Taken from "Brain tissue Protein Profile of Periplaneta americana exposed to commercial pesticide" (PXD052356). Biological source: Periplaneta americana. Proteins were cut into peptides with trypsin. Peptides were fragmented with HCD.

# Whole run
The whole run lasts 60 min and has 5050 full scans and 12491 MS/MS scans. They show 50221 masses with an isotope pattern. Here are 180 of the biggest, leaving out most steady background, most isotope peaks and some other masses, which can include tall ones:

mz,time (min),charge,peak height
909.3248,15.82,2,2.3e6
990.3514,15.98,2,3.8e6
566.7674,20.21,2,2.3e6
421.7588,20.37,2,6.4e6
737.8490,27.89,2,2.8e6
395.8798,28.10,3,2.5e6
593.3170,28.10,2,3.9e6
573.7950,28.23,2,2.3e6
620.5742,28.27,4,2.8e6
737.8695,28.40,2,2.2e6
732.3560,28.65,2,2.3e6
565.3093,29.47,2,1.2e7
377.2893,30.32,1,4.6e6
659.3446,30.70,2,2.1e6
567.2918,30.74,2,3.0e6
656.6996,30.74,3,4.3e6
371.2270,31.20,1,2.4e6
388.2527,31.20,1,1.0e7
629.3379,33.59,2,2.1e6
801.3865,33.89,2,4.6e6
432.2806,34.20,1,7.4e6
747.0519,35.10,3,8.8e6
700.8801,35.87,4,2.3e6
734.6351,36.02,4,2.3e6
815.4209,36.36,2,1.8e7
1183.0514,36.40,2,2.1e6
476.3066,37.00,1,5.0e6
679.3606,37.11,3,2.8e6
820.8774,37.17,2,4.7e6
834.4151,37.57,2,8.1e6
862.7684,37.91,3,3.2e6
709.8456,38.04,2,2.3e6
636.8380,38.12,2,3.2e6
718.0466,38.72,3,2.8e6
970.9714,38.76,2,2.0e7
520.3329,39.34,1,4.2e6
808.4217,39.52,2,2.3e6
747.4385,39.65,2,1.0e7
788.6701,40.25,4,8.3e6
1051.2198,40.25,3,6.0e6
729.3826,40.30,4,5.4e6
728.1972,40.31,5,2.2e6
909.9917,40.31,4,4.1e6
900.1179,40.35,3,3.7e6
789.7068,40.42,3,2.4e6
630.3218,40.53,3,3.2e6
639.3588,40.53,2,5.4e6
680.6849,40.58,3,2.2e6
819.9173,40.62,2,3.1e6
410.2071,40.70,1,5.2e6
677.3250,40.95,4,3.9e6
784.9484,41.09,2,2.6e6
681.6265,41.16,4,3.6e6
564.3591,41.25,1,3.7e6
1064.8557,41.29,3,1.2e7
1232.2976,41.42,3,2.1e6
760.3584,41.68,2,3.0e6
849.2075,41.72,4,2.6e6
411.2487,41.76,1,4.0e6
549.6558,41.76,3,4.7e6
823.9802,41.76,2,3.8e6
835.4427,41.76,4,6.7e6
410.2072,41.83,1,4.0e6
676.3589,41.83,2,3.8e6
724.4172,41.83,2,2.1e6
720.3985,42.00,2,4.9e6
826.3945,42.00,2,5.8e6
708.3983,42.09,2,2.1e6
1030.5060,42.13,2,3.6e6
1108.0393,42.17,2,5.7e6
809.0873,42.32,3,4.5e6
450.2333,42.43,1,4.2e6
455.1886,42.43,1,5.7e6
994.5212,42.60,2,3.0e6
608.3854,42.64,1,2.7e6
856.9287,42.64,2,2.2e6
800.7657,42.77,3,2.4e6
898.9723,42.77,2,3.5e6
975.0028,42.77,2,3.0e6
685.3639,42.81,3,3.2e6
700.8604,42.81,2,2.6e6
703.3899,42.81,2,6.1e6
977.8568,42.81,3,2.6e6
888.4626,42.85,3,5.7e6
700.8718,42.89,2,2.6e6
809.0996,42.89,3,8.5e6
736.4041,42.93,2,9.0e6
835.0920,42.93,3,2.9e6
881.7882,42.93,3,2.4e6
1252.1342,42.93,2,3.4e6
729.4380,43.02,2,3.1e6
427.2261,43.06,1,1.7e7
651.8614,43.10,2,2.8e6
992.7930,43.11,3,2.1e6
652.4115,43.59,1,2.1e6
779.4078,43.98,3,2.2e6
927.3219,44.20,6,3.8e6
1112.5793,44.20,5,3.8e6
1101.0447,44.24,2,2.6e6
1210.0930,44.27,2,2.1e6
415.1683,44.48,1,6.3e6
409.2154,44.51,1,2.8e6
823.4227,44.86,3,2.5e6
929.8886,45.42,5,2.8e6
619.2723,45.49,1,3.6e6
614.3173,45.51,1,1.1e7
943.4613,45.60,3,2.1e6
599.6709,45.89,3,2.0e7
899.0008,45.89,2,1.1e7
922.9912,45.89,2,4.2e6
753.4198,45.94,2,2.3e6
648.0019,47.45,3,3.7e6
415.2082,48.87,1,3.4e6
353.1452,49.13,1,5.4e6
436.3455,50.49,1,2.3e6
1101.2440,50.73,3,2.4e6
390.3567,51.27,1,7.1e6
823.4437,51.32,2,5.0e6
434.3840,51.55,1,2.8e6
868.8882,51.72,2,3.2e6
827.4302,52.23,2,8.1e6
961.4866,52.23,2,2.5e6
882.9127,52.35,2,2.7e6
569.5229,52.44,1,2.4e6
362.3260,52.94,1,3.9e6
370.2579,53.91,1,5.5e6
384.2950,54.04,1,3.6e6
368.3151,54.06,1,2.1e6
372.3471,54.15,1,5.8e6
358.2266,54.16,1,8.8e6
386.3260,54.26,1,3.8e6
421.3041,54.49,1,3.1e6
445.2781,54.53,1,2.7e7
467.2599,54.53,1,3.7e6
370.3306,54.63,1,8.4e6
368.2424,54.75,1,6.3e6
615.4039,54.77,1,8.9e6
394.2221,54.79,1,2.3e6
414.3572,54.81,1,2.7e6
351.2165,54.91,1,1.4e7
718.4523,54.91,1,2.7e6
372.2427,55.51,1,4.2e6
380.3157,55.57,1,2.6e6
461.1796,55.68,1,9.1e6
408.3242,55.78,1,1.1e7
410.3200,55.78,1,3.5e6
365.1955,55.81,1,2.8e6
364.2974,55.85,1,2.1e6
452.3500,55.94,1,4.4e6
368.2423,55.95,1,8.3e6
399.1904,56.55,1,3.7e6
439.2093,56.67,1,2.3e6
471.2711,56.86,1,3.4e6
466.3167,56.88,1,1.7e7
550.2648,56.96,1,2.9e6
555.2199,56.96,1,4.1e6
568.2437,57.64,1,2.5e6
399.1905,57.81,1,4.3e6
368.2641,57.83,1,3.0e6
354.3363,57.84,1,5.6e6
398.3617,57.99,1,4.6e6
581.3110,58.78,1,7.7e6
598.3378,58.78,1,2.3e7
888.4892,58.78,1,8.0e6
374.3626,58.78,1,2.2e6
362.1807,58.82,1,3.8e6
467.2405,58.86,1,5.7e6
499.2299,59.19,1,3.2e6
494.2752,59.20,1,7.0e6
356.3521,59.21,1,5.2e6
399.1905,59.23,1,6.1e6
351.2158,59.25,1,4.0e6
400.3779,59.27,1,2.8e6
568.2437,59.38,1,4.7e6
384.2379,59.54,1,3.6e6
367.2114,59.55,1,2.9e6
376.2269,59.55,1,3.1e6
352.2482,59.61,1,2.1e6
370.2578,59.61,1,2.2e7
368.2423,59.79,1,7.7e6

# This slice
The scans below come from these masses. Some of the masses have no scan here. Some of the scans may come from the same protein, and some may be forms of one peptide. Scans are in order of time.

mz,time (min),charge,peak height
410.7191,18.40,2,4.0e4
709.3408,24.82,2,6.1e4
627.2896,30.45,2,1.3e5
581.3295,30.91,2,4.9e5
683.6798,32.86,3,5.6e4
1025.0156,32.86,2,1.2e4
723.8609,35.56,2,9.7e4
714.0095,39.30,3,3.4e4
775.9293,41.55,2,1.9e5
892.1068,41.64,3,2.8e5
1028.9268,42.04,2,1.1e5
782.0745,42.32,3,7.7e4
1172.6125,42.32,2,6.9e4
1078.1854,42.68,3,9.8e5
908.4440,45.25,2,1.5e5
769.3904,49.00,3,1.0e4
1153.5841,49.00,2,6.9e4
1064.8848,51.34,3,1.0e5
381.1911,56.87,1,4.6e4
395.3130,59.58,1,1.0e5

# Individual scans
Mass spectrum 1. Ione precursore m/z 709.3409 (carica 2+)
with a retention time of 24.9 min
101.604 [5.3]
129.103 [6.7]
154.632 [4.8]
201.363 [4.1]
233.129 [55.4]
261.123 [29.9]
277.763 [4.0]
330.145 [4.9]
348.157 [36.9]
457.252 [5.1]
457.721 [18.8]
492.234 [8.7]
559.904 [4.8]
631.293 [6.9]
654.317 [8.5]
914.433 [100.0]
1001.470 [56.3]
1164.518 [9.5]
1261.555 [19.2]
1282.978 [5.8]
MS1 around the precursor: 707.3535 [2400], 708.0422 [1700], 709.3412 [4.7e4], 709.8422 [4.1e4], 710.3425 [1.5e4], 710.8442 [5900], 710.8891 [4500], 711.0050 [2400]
Assignments:
654.317  y5
914.433  y7 +PY
457.721  y7²⁺
1001.470  y8 +S
1164.518  y9 +Y
631.293  y10²⁺ +P
492.234  y8-H2O²⁺
129.103  a2
233.129  PY-CO internal
261.123  PY internal
Best match: GVPYSPYYSTQR
Est. probability: 0.90
Could also be: none
Protein: Hexamerin (ANN_14361, A0ABQ8SW43)

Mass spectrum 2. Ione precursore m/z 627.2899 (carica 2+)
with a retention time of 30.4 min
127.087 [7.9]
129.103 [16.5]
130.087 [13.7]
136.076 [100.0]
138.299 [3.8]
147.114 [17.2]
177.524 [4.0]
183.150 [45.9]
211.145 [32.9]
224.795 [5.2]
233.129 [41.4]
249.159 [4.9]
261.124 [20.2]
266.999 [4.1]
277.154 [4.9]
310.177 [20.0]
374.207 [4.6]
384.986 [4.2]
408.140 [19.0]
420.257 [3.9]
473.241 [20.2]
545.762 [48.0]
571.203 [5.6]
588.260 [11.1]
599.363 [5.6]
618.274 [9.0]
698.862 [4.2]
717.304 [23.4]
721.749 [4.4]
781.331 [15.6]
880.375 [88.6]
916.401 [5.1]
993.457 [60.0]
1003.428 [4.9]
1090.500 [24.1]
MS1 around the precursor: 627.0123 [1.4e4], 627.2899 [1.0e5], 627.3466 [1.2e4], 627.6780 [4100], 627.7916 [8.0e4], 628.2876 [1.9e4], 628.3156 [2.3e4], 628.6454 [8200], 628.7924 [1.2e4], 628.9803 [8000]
Assignments:
147.114  y1 +K
310.177  y2 +Y
473.241  y3 +Y
588.260  y4 +D
717.304  y5 +E
880.375  y6 +Y
993.457  y7 +L
1090.500  y8 +P
545.762  y8²⁺
261.124  b2 +YP
374.207  b3 +L
781.331  b6 +YED
129.103  y1-H2O
130.087  y1-NH3
233.129  a2
618.274  p-H2O²⁺
183.150  PL-CO internal
211.145  PL internal
249.159  LY-CO internal
277.154  LY internal
408.140  YED internal
571.203  YEDY internal
136.076  imm. Y
Best match: YPLYEDYYK
Est. probability: 0.99
Could also be: none
Protein: Hexamerin (ANN_14361, A0ABQ8SW43)

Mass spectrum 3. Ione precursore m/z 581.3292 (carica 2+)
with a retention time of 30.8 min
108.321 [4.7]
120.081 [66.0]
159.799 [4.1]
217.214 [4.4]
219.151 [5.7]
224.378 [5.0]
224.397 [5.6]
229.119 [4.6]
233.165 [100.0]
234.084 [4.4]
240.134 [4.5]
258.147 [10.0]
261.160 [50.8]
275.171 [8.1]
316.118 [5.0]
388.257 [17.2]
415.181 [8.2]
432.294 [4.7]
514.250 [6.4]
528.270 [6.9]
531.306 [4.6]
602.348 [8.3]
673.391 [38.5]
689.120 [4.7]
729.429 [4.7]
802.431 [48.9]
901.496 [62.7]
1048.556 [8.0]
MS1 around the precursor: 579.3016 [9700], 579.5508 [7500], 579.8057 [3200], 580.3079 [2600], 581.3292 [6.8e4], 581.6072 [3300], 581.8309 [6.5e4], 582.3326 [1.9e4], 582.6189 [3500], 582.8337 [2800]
Assignments:
275.171  y2 +QK
388.257  y3 +I
602.348  y5 +DV
673.391  y6 +A
802.431  y7 +E
901.496  y8 +V
1048.556  y9 +F
261.160  b2 +LF
258.147  y2-NH3
233.165  a2
229.119  VE internal
415.181  VEAD internal
120.081  imm. F
Best match: LFVEADVIQK
Est. probability: 0.99
Could also be: none
Protein: Hexamerin (ANN_14361, A0ABQ8SW43)

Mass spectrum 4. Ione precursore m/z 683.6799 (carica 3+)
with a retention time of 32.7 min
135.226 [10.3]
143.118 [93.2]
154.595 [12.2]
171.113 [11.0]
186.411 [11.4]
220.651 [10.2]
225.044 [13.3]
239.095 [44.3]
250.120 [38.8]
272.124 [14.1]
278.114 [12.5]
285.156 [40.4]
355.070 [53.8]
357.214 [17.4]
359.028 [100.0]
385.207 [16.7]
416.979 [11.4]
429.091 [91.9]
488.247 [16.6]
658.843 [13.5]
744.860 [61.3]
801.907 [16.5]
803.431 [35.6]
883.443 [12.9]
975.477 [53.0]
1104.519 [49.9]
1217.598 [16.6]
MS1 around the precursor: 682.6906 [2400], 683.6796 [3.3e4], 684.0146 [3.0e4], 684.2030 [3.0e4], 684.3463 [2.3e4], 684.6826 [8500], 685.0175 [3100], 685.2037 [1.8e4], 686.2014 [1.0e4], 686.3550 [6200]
Assignments:
803.431  y7
975.477  y9 +GN[Deamidated]
488.247  y9²⁺
1104.519  y10 +E
1217.598  y11 +I
658.843  y12²⁺ +V
744.860  y14²⁺ +GD
171.113  b2 +GI
285.156  b3 +N
143.118  a2
272.124  GDV internal
278.114  NY internal
385.207  LGDV internal
Best match: GINYLGDVIEGN[Deamidated]GETVNKR
Est. probability: 0.90
Could also be: none
Protein: Hexamerin (ANN_14361, A0ABQ8SW43)

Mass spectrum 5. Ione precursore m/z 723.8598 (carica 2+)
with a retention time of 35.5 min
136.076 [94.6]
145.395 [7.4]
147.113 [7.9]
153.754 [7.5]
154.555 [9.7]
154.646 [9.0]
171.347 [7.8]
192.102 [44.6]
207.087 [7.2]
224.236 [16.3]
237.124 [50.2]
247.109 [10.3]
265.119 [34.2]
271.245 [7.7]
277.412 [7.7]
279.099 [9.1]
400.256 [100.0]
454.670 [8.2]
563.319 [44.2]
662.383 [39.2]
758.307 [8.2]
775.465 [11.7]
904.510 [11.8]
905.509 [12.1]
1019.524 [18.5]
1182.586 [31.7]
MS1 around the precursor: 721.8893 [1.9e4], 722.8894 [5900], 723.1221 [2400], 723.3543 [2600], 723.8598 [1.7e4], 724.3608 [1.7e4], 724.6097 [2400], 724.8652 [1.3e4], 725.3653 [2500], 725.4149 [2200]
Assignments:
147.113  y1 +K
400.256  y4 +PGV
563.319  y5 +Y
662.383  y6 +V
775.465  y7 +L
904.510  y8 +E
1019.524  y9 +D
1182.586  y10 +Y
265.119  b2 +YT
247.109  b2-H2O
237.124  a2
279.099  YD internal
136.076  imm. Y
905.509  y8 13C
Best match: YTYDELVYPGVK
Est. probability: 0.99
Could also be: none
Protein: Hexamerin (ANN_14361, A0ABQ8SW43)

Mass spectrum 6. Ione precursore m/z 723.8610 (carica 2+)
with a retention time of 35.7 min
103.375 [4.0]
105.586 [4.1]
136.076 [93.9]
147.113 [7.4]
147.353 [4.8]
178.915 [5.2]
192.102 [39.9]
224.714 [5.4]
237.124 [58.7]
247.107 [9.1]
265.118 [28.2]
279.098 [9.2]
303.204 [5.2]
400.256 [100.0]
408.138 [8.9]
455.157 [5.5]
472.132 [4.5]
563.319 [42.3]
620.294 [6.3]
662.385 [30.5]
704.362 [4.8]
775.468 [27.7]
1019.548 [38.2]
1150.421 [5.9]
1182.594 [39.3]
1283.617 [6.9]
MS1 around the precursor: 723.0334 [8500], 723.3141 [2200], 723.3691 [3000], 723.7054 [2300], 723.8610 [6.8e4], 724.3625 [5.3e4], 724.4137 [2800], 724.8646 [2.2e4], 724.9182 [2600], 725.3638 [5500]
Same precursor as scan 5 and at about the same time. Recurring here: that scan's b2, y1, y4, y5, y6, y7 and y10.
Assignments:
147.113  y1 +K
303.204  y3 +GV
400.256  y4 +P
563.319  y5 +Y
662.385  y6 +V
775.468  y7 +L
1019.548  y9 +DE
1182.594  y10 +Y
265.118  b2 +YT
247.107  b2-H2O
237.124  a2
279.098  YD internal
408.138  YDE internal
136.076  imm. Y
Best match: YTYDELVYPGVK
Est. probability: 0.99
Could also be: none
Protein: Hexamerin (ANN_14361, A0ABQ8SW43)

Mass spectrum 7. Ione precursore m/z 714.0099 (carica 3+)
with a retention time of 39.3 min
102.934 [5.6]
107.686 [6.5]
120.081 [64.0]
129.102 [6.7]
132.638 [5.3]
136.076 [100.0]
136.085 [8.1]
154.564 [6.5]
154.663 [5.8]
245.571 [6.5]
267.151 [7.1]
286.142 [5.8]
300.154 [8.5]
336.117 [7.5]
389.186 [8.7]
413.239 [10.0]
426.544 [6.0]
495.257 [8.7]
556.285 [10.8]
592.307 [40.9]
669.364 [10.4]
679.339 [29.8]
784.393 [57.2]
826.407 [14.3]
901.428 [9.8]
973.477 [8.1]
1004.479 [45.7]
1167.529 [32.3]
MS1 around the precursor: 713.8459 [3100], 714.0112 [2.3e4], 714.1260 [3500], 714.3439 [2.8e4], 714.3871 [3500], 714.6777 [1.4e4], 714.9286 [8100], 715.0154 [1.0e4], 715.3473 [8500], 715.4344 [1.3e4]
Assignments:
495.257  y4
592.307  y5 +P
679.339  y6 +S
826.407  y7 +F
973.477  y8 +F
556.285  b5
669.364  b6 +I
784.393  b7 +D
1004.479  b9 +YG
1167.529  b10 +Y
129.102  y1-H2O
120.081  b2-NH3²⁺
300.154  DAI internal
336.117  DYG internal
136.076  imm. Y
Best match: RVNDAIDYGYFFSPYQGK
Est. probability: 0.99
Could also be: none
Protein: Hexamerin (ANN_14361, A0ABQ8SW43)

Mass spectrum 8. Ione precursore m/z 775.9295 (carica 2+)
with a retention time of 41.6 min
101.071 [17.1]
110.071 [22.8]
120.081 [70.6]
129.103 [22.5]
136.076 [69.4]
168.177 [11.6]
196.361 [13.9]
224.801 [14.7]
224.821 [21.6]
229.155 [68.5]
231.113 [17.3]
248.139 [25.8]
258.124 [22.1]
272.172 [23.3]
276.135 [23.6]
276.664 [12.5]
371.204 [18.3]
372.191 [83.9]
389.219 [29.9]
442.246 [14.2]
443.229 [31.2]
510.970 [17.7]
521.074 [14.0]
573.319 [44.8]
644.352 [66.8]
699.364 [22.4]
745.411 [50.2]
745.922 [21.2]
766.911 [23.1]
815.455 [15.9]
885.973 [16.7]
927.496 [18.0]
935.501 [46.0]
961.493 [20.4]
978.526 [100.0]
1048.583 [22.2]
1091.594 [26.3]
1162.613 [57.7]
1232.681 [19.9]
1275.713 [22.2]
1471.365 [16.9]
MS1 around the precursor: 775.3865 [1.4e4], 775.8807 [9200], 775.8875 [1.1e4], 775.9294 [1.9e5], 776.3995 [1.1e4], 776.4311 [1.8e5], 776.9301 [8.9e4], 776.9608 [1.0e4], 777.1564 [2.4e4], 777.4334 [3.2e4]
Assignments:
272.172  y2 +PR
573.319  y5 +GML
644.352  y6 +A
815.455  y7 +K[Carbamyl]
1091.594  y9 +IY
1275.713  y11 +LA
276.135  b2 +QF
389.219  b3 +L
978.526  b8
961.493  y8-NH3
258.124  b2-H2O
371.204  b3-H2O
372.191  b3-NH3
442.246  b4-H2O
443.229  b4-NH3
101.071  a1
248.139  a2
766.911  p-H2O²⁺
120.081  imm. F
136.076  imm. Y
Best match: QFLAIYK[Carbamyl]AGMLPR
Est. probability: 0.90
Could also be: none
Protein: Hexamerin (ANN_14361, A0ABQ8SW43)

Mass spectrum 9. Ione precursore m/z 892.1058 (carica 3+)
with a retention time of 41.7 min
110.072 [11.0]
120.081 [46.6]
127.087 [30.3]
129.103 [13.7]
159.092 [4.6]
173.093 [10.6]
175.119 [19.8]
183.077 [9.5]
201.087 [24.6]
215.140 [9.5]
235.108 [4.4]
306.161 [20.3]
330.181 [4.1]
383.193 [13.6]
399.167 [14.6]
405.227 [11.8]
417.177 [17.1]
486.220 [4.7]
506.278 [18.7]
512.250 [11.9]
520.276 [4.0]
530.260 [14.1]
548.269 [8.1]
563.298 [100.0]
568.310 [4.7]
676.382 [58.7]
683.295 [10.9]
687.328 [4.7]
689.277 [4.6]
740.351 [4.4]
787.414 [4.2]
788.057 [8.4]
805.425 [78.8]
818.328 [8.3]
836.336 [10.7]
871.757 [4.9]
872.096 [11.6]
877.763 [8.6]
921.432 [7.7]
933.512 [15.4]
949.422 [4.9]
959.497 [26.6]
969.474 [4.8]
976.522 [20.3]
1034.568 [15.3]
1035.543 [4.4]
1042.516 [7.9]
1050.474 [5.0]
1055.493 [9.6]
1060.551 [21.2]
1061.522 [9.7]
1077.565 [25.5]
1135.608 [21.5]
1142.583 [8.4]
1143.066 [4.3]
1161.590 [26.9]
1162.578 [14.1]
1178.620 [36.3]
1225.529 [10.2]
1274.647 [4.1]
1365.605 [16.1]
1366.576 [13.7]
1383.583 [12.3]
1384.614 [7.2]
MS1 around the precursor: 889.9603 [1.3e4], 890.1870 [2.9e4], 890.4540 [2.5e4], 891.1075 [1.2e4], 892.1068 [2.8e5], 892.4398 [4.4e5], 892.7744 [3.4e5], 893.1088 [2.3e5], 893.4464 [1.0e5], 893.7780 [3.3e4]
Assignments: none
Best match: no reliable match

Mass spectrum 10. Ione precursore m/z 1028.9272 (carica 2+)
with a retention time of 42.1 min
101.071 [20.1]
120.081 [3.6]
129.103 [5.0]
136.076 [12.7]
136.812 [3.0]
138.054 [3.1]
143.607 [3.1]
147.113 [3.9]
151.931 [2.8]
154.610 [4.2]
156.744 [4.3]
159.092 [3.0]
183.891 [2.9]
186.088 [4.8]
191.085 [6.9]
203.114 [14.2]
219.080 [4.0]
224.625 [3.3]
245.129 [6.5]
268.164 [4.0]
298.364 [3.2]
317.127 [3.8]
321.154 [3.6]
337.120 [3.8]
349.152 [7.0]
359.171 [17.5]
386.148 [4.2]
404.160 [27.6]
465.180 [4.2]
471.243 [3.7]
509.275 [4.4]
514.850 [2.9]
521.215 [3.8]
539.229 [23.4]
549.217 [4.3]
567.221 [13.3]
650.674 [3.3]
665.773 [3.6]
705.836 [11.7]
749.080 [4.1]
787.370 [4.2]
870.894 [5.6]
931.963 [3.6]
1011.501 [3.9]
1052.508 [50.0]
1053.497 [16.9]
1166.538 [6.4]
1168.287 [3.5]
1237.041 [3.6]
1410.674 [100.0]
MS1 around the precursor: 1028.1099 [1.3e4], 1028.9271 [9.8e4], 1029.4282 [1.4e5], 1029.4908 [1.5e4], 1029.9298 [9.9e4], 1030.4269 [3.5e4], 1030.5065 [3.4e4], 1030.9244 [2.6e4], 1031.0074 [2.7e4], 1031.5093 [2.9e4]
Assignments: none
Best match: unassigned

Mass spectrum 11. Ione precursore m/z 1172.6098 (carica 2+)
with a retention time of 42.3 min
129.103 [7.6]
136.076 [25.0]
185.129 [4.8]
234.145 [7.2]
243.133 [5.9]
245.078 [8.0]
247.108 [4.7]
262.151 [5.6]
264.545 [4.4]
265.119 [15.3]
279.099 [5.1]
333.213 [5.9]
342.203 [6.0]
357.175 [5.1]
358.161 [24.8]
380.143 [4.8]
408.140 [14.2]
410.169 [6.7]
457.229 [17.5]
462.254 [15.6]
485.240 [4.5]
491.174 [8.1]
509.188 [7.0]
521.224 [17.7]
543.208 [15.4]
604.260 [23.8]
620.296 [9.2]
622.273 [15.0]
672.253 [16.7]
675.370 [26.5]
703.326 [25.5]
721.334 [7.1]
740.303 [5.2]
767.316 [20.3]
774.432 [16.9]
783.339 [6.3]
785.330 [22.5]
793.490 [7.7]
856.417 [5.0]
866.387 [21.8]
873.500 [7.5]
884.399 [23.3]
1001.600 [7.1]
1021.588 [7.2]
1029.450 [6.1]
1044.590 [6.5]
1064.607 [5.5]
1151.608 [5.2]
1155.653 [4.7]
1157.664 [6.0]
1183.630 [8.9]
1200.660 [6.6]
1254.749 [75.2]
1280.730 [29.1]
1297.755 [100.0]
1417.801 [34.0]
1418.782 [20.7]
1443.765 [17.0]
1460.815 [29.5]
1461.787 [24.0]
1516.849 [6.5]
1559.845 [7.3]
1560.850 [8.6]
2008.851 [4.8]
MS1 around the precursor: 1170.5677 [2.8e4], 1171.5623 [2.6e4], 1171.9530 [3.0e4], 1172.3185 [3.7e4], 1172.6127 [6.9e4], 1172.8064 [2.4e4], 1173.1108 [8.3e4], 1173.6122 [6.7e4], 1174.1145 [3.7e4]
Compared with scan 6, this peptide measures about 897.50 Da heavier. Recurring here: that scan's b2. Shifted by that mass: that scan's y1 to 1044.590 (y9 here), y4 to 1297.755 (y12 here), y5 to 1460.815 (y13 here).
Assignments:
234.145  y2 +SK
333.213  y3 +V
462.254  y4 +E
675.370  y6 +NV
774.432  y7 +V
873.500  y8 +V
1044.590  y9 +K[Carbamyl]
1297.755  y12 +PGV
1460.815  y13 +Y
265.119  b2 +YT
543.208  b4 +YD
672.253  b5 +E
785.330  b6 +L
884.399  b7 +V
129.103  y1-H2O
1280.730  y12-NH3
1443.765  y13-NH3
247.108  b2-H2O
410.169  b3-H2O
767.316  b6-H2O
866.387  b7-H2O
1029.450  b8-H2O
243.133  EL internal
245.078  DE internal
279.099  YD internal
342.203  ELV internal
358.161  DEL internal
380.143  TYD internal
408.140  YDE internal
457.229  DELV internal
509.188  TYDE internal
521.224  YDEL internal
136.076  imm. Y
Best match: YTYDELVYPGVK[Carbamyl]VVNVEVSK
Est. probability: 0.85
Could also be: none
Protein: Hexamerin (ANN_14361, A0ABQ8SW43)

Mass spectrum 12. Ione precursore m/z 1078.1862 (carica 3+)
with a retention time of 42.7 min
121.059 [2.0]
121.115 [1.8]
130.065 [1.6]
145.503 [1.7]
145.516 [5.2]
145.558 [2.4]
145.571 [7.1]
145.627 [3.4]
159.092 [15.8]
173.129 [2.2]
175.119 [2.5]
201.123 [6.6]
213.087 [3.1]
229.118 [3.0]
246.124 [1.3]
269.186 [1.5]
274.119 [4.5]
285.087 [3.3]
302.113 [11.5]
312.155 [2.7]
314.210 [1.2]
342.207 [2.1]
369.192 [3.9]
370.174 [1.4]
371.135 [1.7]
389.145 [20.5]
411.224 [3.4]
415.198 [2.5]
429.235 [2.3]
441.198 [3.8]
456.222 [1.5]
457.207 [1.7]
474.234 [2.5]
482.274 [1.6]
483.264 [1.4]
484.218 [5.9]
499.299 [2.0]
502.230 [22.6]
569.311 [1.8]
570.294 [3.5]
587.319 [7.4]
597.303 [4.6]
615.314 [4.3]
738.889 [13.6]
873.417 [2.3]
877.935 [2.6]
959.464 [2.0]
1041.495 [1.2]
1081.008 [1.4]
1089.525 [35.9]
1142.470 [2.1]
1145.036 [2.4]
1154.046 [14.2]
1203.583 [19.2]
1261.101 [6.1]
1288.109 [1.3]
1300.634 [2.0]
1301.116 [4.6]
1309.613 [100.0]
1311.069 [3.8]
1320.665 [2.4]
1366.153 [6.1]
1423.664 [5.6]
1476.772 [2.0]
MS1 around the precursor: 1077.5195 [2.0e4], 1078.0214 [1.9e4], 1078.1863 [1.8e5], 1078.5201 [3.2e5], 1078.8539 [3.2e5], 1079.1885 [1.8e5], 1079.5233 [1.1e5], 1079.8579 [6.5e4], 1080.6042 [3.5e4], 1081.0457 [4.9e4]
Assignments:
175.119  y1 +R
499.299  y4 +PNL
1320.665  y11
1476.772  y12 +R
738.889  y12²⁺
877.935  y14²⁺ +YD
959.464  y15²⁺ +Y
1089.525  y17²⁺ +PY
1154.046  y18²⁺ +E
1203.583  y19²⁺ +V
1261.101  y20²⁺ +D
1309.613  y21²⁺ +P
1366.153  y22²⁺ +L
1423.664  y23²⁺ +D
201.123  b2 +LS
502.230  b4 +WD
615.314  b5 +L
482.274  y4-NH3
1081.008  y17-NH3²⁺
1145.036  y18-H2O²⁺
1301.116  y21-NH3²⁺
369.192  b3-H2O
484.218  b4-H2O
597.303  b5-H2O
173.129  a2
474.234  a4
587.319  a5
213.087  PD internal
229.118  DL internal
246.124  SW-CO internal
274.119  SW internal
302.113  WD internal
312.155  PDV internal
371.135  SWD-H2O internal
389.145  SWD internal
415.198  WDL internal
441.198  DLPD internal
159.092  imm. W
Best match: LSWDLPDVEPYYYDRPFQTAYNPNLR
Est. probability: 0.99
Could also be: none
Protein: Hexamerin (ANN_14361, A0ABQ8SW43)

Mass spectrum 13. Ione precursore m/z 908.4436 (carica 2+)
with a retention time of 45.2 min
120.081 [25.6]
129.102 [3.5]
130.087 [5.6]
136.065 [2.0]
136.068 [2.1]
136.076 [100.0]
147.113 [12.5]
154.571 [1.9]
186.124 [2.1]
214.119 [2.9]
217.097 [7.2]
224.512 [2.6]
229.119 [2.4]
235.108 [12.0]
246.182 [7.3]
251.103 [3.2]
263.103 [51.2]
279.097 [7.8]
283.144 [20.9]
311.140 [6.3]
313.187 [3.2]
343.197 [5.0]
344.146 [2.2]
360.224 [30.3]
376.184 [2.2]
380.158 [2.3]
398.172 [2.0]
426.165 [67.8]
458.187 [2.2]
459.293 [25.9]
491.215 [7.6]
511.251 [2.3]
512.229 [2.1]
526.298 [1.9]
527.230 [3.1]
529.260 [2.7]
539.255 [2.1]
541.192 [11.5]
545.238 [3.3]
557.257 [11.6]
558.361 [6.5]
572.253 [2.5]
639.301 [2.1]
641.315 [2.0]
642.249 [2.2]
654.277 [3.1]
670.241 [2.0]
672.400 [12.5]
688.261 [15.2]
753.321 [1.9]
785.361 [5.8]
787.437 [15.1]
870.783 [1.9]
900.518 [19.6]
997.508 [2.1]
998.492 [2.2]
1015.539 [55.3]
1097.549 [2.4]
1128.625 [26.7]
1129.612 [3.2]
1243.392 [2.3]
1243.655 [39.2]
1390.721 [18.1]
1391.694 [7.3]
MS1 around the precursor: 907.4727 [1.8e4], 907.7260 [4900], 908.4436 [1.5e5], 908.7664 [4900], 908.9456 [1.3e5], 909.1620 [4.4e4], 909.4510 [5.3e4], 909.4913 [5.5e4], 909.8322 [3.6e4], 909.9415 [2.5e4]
Assignments:
147.113  y1 +K
246.182  y2 +V
360.224  y3 +N
459.293  y4 +V
558.361  y5 +V
672.400  y6 +N
787.437  y7 +D
900.518  y8 +L
1015.539  y9 +D
1128.625  y10 +I
1243.655  y11 +D
1390.721  y12 +F
263.103  b2 +FD
426.165  b3 +Y
688.261  b5 +FD
129.102  y1-H2O
130.087  y1-NH3
343.197  y3-NH3
235.108  a2
398.172  a3
186.124  NV-CO internal
214.119  NV internal
229.119  DI internal
251.103  DY-CO internal
279.097  DY internal
283.144  YF-CO internal
311.140  YF internal
313.187  NVV internal
344.146  DID internal
376.184  FDI internal
458.187  DLDN internal
491.215  FDID internal
541.192  DYFD internal
120.081  imm. F
136.076  imm. Y
Best match: FDYFDIDLDNVVNVK
Est. probability: 0.99
Could also be: none
Protein: Hexamerin (ANN_14361, A0ABQ8SW43)

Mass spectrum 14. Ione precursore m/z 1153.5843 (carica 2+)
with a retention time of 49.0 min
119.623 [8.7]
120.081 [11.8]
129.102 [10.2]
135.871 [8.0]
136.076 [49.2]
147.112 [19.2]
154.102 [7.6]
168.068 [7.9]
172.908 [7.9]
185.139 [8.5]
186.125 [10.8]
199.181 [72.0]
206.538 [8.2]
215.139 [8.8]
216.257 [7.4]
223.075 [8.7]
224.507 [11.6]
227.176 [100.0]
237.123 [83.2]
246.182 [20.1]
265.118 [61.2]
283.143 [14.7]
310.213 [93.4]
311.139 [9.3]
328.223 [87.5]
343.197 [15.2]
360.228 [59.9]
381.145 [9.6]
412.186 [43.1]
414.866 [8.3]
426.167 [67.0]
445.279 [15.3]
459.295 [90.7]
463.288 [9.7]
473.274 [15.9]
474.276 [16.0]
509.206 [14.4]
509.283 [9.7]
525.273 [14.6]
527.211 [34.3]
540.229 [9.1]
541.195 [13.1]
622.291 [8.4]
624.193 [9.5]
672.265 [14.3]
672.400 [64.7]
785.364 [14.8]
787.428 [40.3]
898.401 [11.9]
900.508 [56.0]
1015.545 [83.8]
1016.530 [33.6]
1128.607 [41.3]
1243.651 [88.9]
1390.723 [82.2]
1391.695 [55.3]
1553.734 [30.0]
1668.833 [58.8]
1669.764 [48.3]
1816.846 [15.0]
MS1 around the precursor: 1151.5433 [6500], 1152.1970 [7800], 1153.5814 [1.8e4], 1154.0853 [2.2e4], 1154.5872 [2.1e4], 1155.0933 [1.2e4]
Relative to scan 13, this peptide measures about 490.28 Da heavier. Recurring here: scan 13's y4, y6, y7, y8, y9, y10, y11 and y12.
Assignments:
147.112  y1 +K
246.182  y2 +V
360.228  y3 +N
459.295  y4 +V
672.400  y6 +NV
787.428  y7 +D
900.508  y8 +L
1015.545  y9 +D
1128.607  y10 +I
1243.651  y11 +D
1390.723  y12 +F
1668.833  y14 +DY
227.176  b2 +LI
328.223  b3 +T
129.102  y1-H2O
343.197  y3-NH3
310.213  b3-H2O
473.274  b4-H2O
199.181  a2
215.139  IT internal
237.123  TY-CO internal
265.118  TY internal
283.143  YF-CO internal
311.139  YF internal
412.186  TYF internal
426.167  YFD internal
525.273  ITYF internal
527.211  TYFD internal
541.195  DYFD internal
120.081  imm. F
136.076  imm. Y
Best match: LITYFDYFDIDLDNVVNVK
Est. probability: 0.99
Could also be: none
Protein: Hexamerin (ANN_14361, A0ABQ8SW43)

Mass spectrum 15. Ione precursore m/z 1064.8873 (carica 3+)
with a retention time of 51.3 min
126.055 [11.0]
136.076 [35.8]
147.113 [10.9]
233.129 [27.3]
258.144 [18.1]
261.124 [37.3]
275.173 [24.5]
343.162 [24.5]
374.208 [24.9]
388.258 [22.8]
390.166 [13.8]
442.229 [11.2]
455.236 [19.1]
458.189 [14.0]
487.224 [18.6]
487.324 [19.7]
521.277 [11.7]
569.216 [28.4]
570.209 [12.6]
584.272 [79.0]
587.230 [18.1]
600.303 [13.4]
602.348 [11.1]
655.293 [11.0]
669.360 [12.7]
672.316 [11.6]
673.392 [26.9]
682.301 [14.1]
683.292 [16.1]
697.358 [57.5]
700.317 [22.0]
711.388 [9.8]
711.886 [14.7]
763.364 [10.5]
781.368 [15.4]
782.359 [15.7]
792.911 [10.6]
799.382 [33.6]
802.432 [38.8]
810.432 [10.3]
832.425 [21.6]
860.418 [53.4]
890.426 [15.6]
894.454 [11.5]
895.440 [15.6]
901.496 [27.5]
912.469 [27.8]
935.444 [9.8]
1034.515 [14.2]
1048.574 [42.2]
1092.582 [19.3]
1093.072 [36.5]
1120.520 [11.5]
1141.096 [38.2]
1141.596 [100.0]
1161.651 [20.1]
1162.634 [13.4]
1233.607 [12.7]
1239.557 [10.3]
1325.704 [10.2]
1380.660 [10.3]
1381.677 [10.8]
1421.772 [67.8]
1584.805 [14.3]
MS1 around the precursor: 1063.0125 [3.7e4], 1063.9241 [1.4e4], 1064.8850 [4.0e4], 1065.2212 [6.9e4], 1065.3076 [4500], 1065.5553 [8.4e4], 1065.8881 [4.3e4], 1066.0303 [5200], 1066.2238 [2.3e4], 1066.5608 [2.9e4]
Compared with scan 3, this peptide measures about 2031.00 Da heavier. Recurring here: scan 3's y2, y3, y5, y6, y7, y8 and y9.
Assignments:
147.113  y1 +K
275.173  y2 +Q
388.258  y3 +I
487.324  y4 +V
602.348  y5 +D
673.392  y6 +A
802.432  y7 +E
901.496  y8 +V
1048.574  y9 +F
1161.651  y10 +L
1421.772  y12 +PY
711.388  y12²⁺
1584.805  y13 +Y
792.911  y13²⁺
1092.582  y18²⁺
1141.096  y19²⁺ +P
587.230  b5
700.317  b6 +I
799.382  b7 +V
912.469  b8 +L
258.144  y2-NH3
569.216  b5-H2O
570.209  b5-NH3
682.301  b6-H2O
683.292  b6-NH3
781.368  b7-H2O
782.359  b7-NH3
894.454  b8-H2O
895.440  b8-NH3
233.129  PY-CO internal
261.124  PY internal
343.162  DLN internal
374.208  IYP internal
390.166  PYE internal
442.229  NDIV internal
458.189  DLND internal
487.224  PPYE internal
521.277  PYLF internal
584.272  PPPYE internal
600.303  PPYEI internal
697.358  PPPYEI internal
763.364  PPYEIY internal
136.076  imm. Y
711.886  y12²⁺ 13C
1141.596  y19²⁺ 13C
Best match: EDLNDIVLPPPYEIYPYLFVEADVIQK
Est. probability: 0.99
Could also be: none
Protein: Hexamerin (ANN_14361, A0ABQ8SW43)

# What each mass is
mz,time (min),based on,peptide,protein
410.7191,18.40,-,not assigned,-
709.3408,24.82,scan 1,GVPYSPYYSTQR,Hexamerin (A0ABQ8SW43)
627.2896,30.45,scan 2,YPLYEDYYK,Hexamerin (A0ABQ8SW43)
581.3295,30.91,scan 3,LFVEADVIQK,Hexamerin (A0ABQ8SW43)
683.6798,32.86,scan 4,GINYLGDVIEGN[Deamidated]GETVNKR,Hexamerin (A0ABQ8SW43)
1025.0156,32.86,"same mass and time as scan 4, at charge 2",GINYLGDVIEGN[Deamidated]GETVNKR,Hexamerin (A0ABQ8SW43)
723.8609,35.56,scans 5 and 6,YTYDELVYPGVK,Hexamerin (A0ABQ8SW43)
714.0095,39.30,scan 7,RVNDAIDYGYFFSPYQGK,Hexamerin (A0ABQ8SW43)
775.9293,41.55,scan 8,QFLAIYK[Carbamyl]AGMLPR,Hexamerin (A0ABQ8SW43)
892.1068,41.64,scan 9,not assigned,-
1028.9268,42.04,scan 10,not assigned,-
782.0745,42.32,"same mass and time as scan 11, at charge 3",YTYDELVYPGVK[Carbamyl]VVNVEVSK,Hexamerin (A0ABQ8SW43)
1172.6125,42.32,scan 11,YTYDELVYPGVK[Carbamyl]VVNVEVSK,Hexamerin (A0ABQ8SW43)
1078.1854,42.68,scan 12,LSWDLPDVEPYYYDRPFQTAYNPNLR,Hexamerin (A0ABQ8SW43)
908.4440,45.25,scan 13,FDYFDIDLDNVVNVK,Hexamerin (A0ABQ8SW43)
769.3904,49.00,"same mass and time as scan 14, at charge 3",LITYFDYFDIDLDNVVNVK,Hexamerin (A0ABQ8SW43)
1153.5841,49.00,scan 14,LITYFDYFDIDLDNVVNVK,Hexamerin (A0ABQ8SW43)
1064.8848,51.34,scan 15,EDLNDIVLPPPYEIYPYLFVEADVIQK,Hexamerin (A0ABQ8SW43)
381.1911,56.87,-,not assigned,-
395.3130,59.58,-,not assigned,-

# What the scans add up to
- Scans 1, 2, 3, 4, 5, 6, 7, 8, 11, 12, 13, 14 and 15: 12 peptides of Hexamerin (ANN_14361, A0ABQ8SW43). These scans cover residues 63-87, 134-160, 248-273, 348-393 and 456-494 of its 715 residues.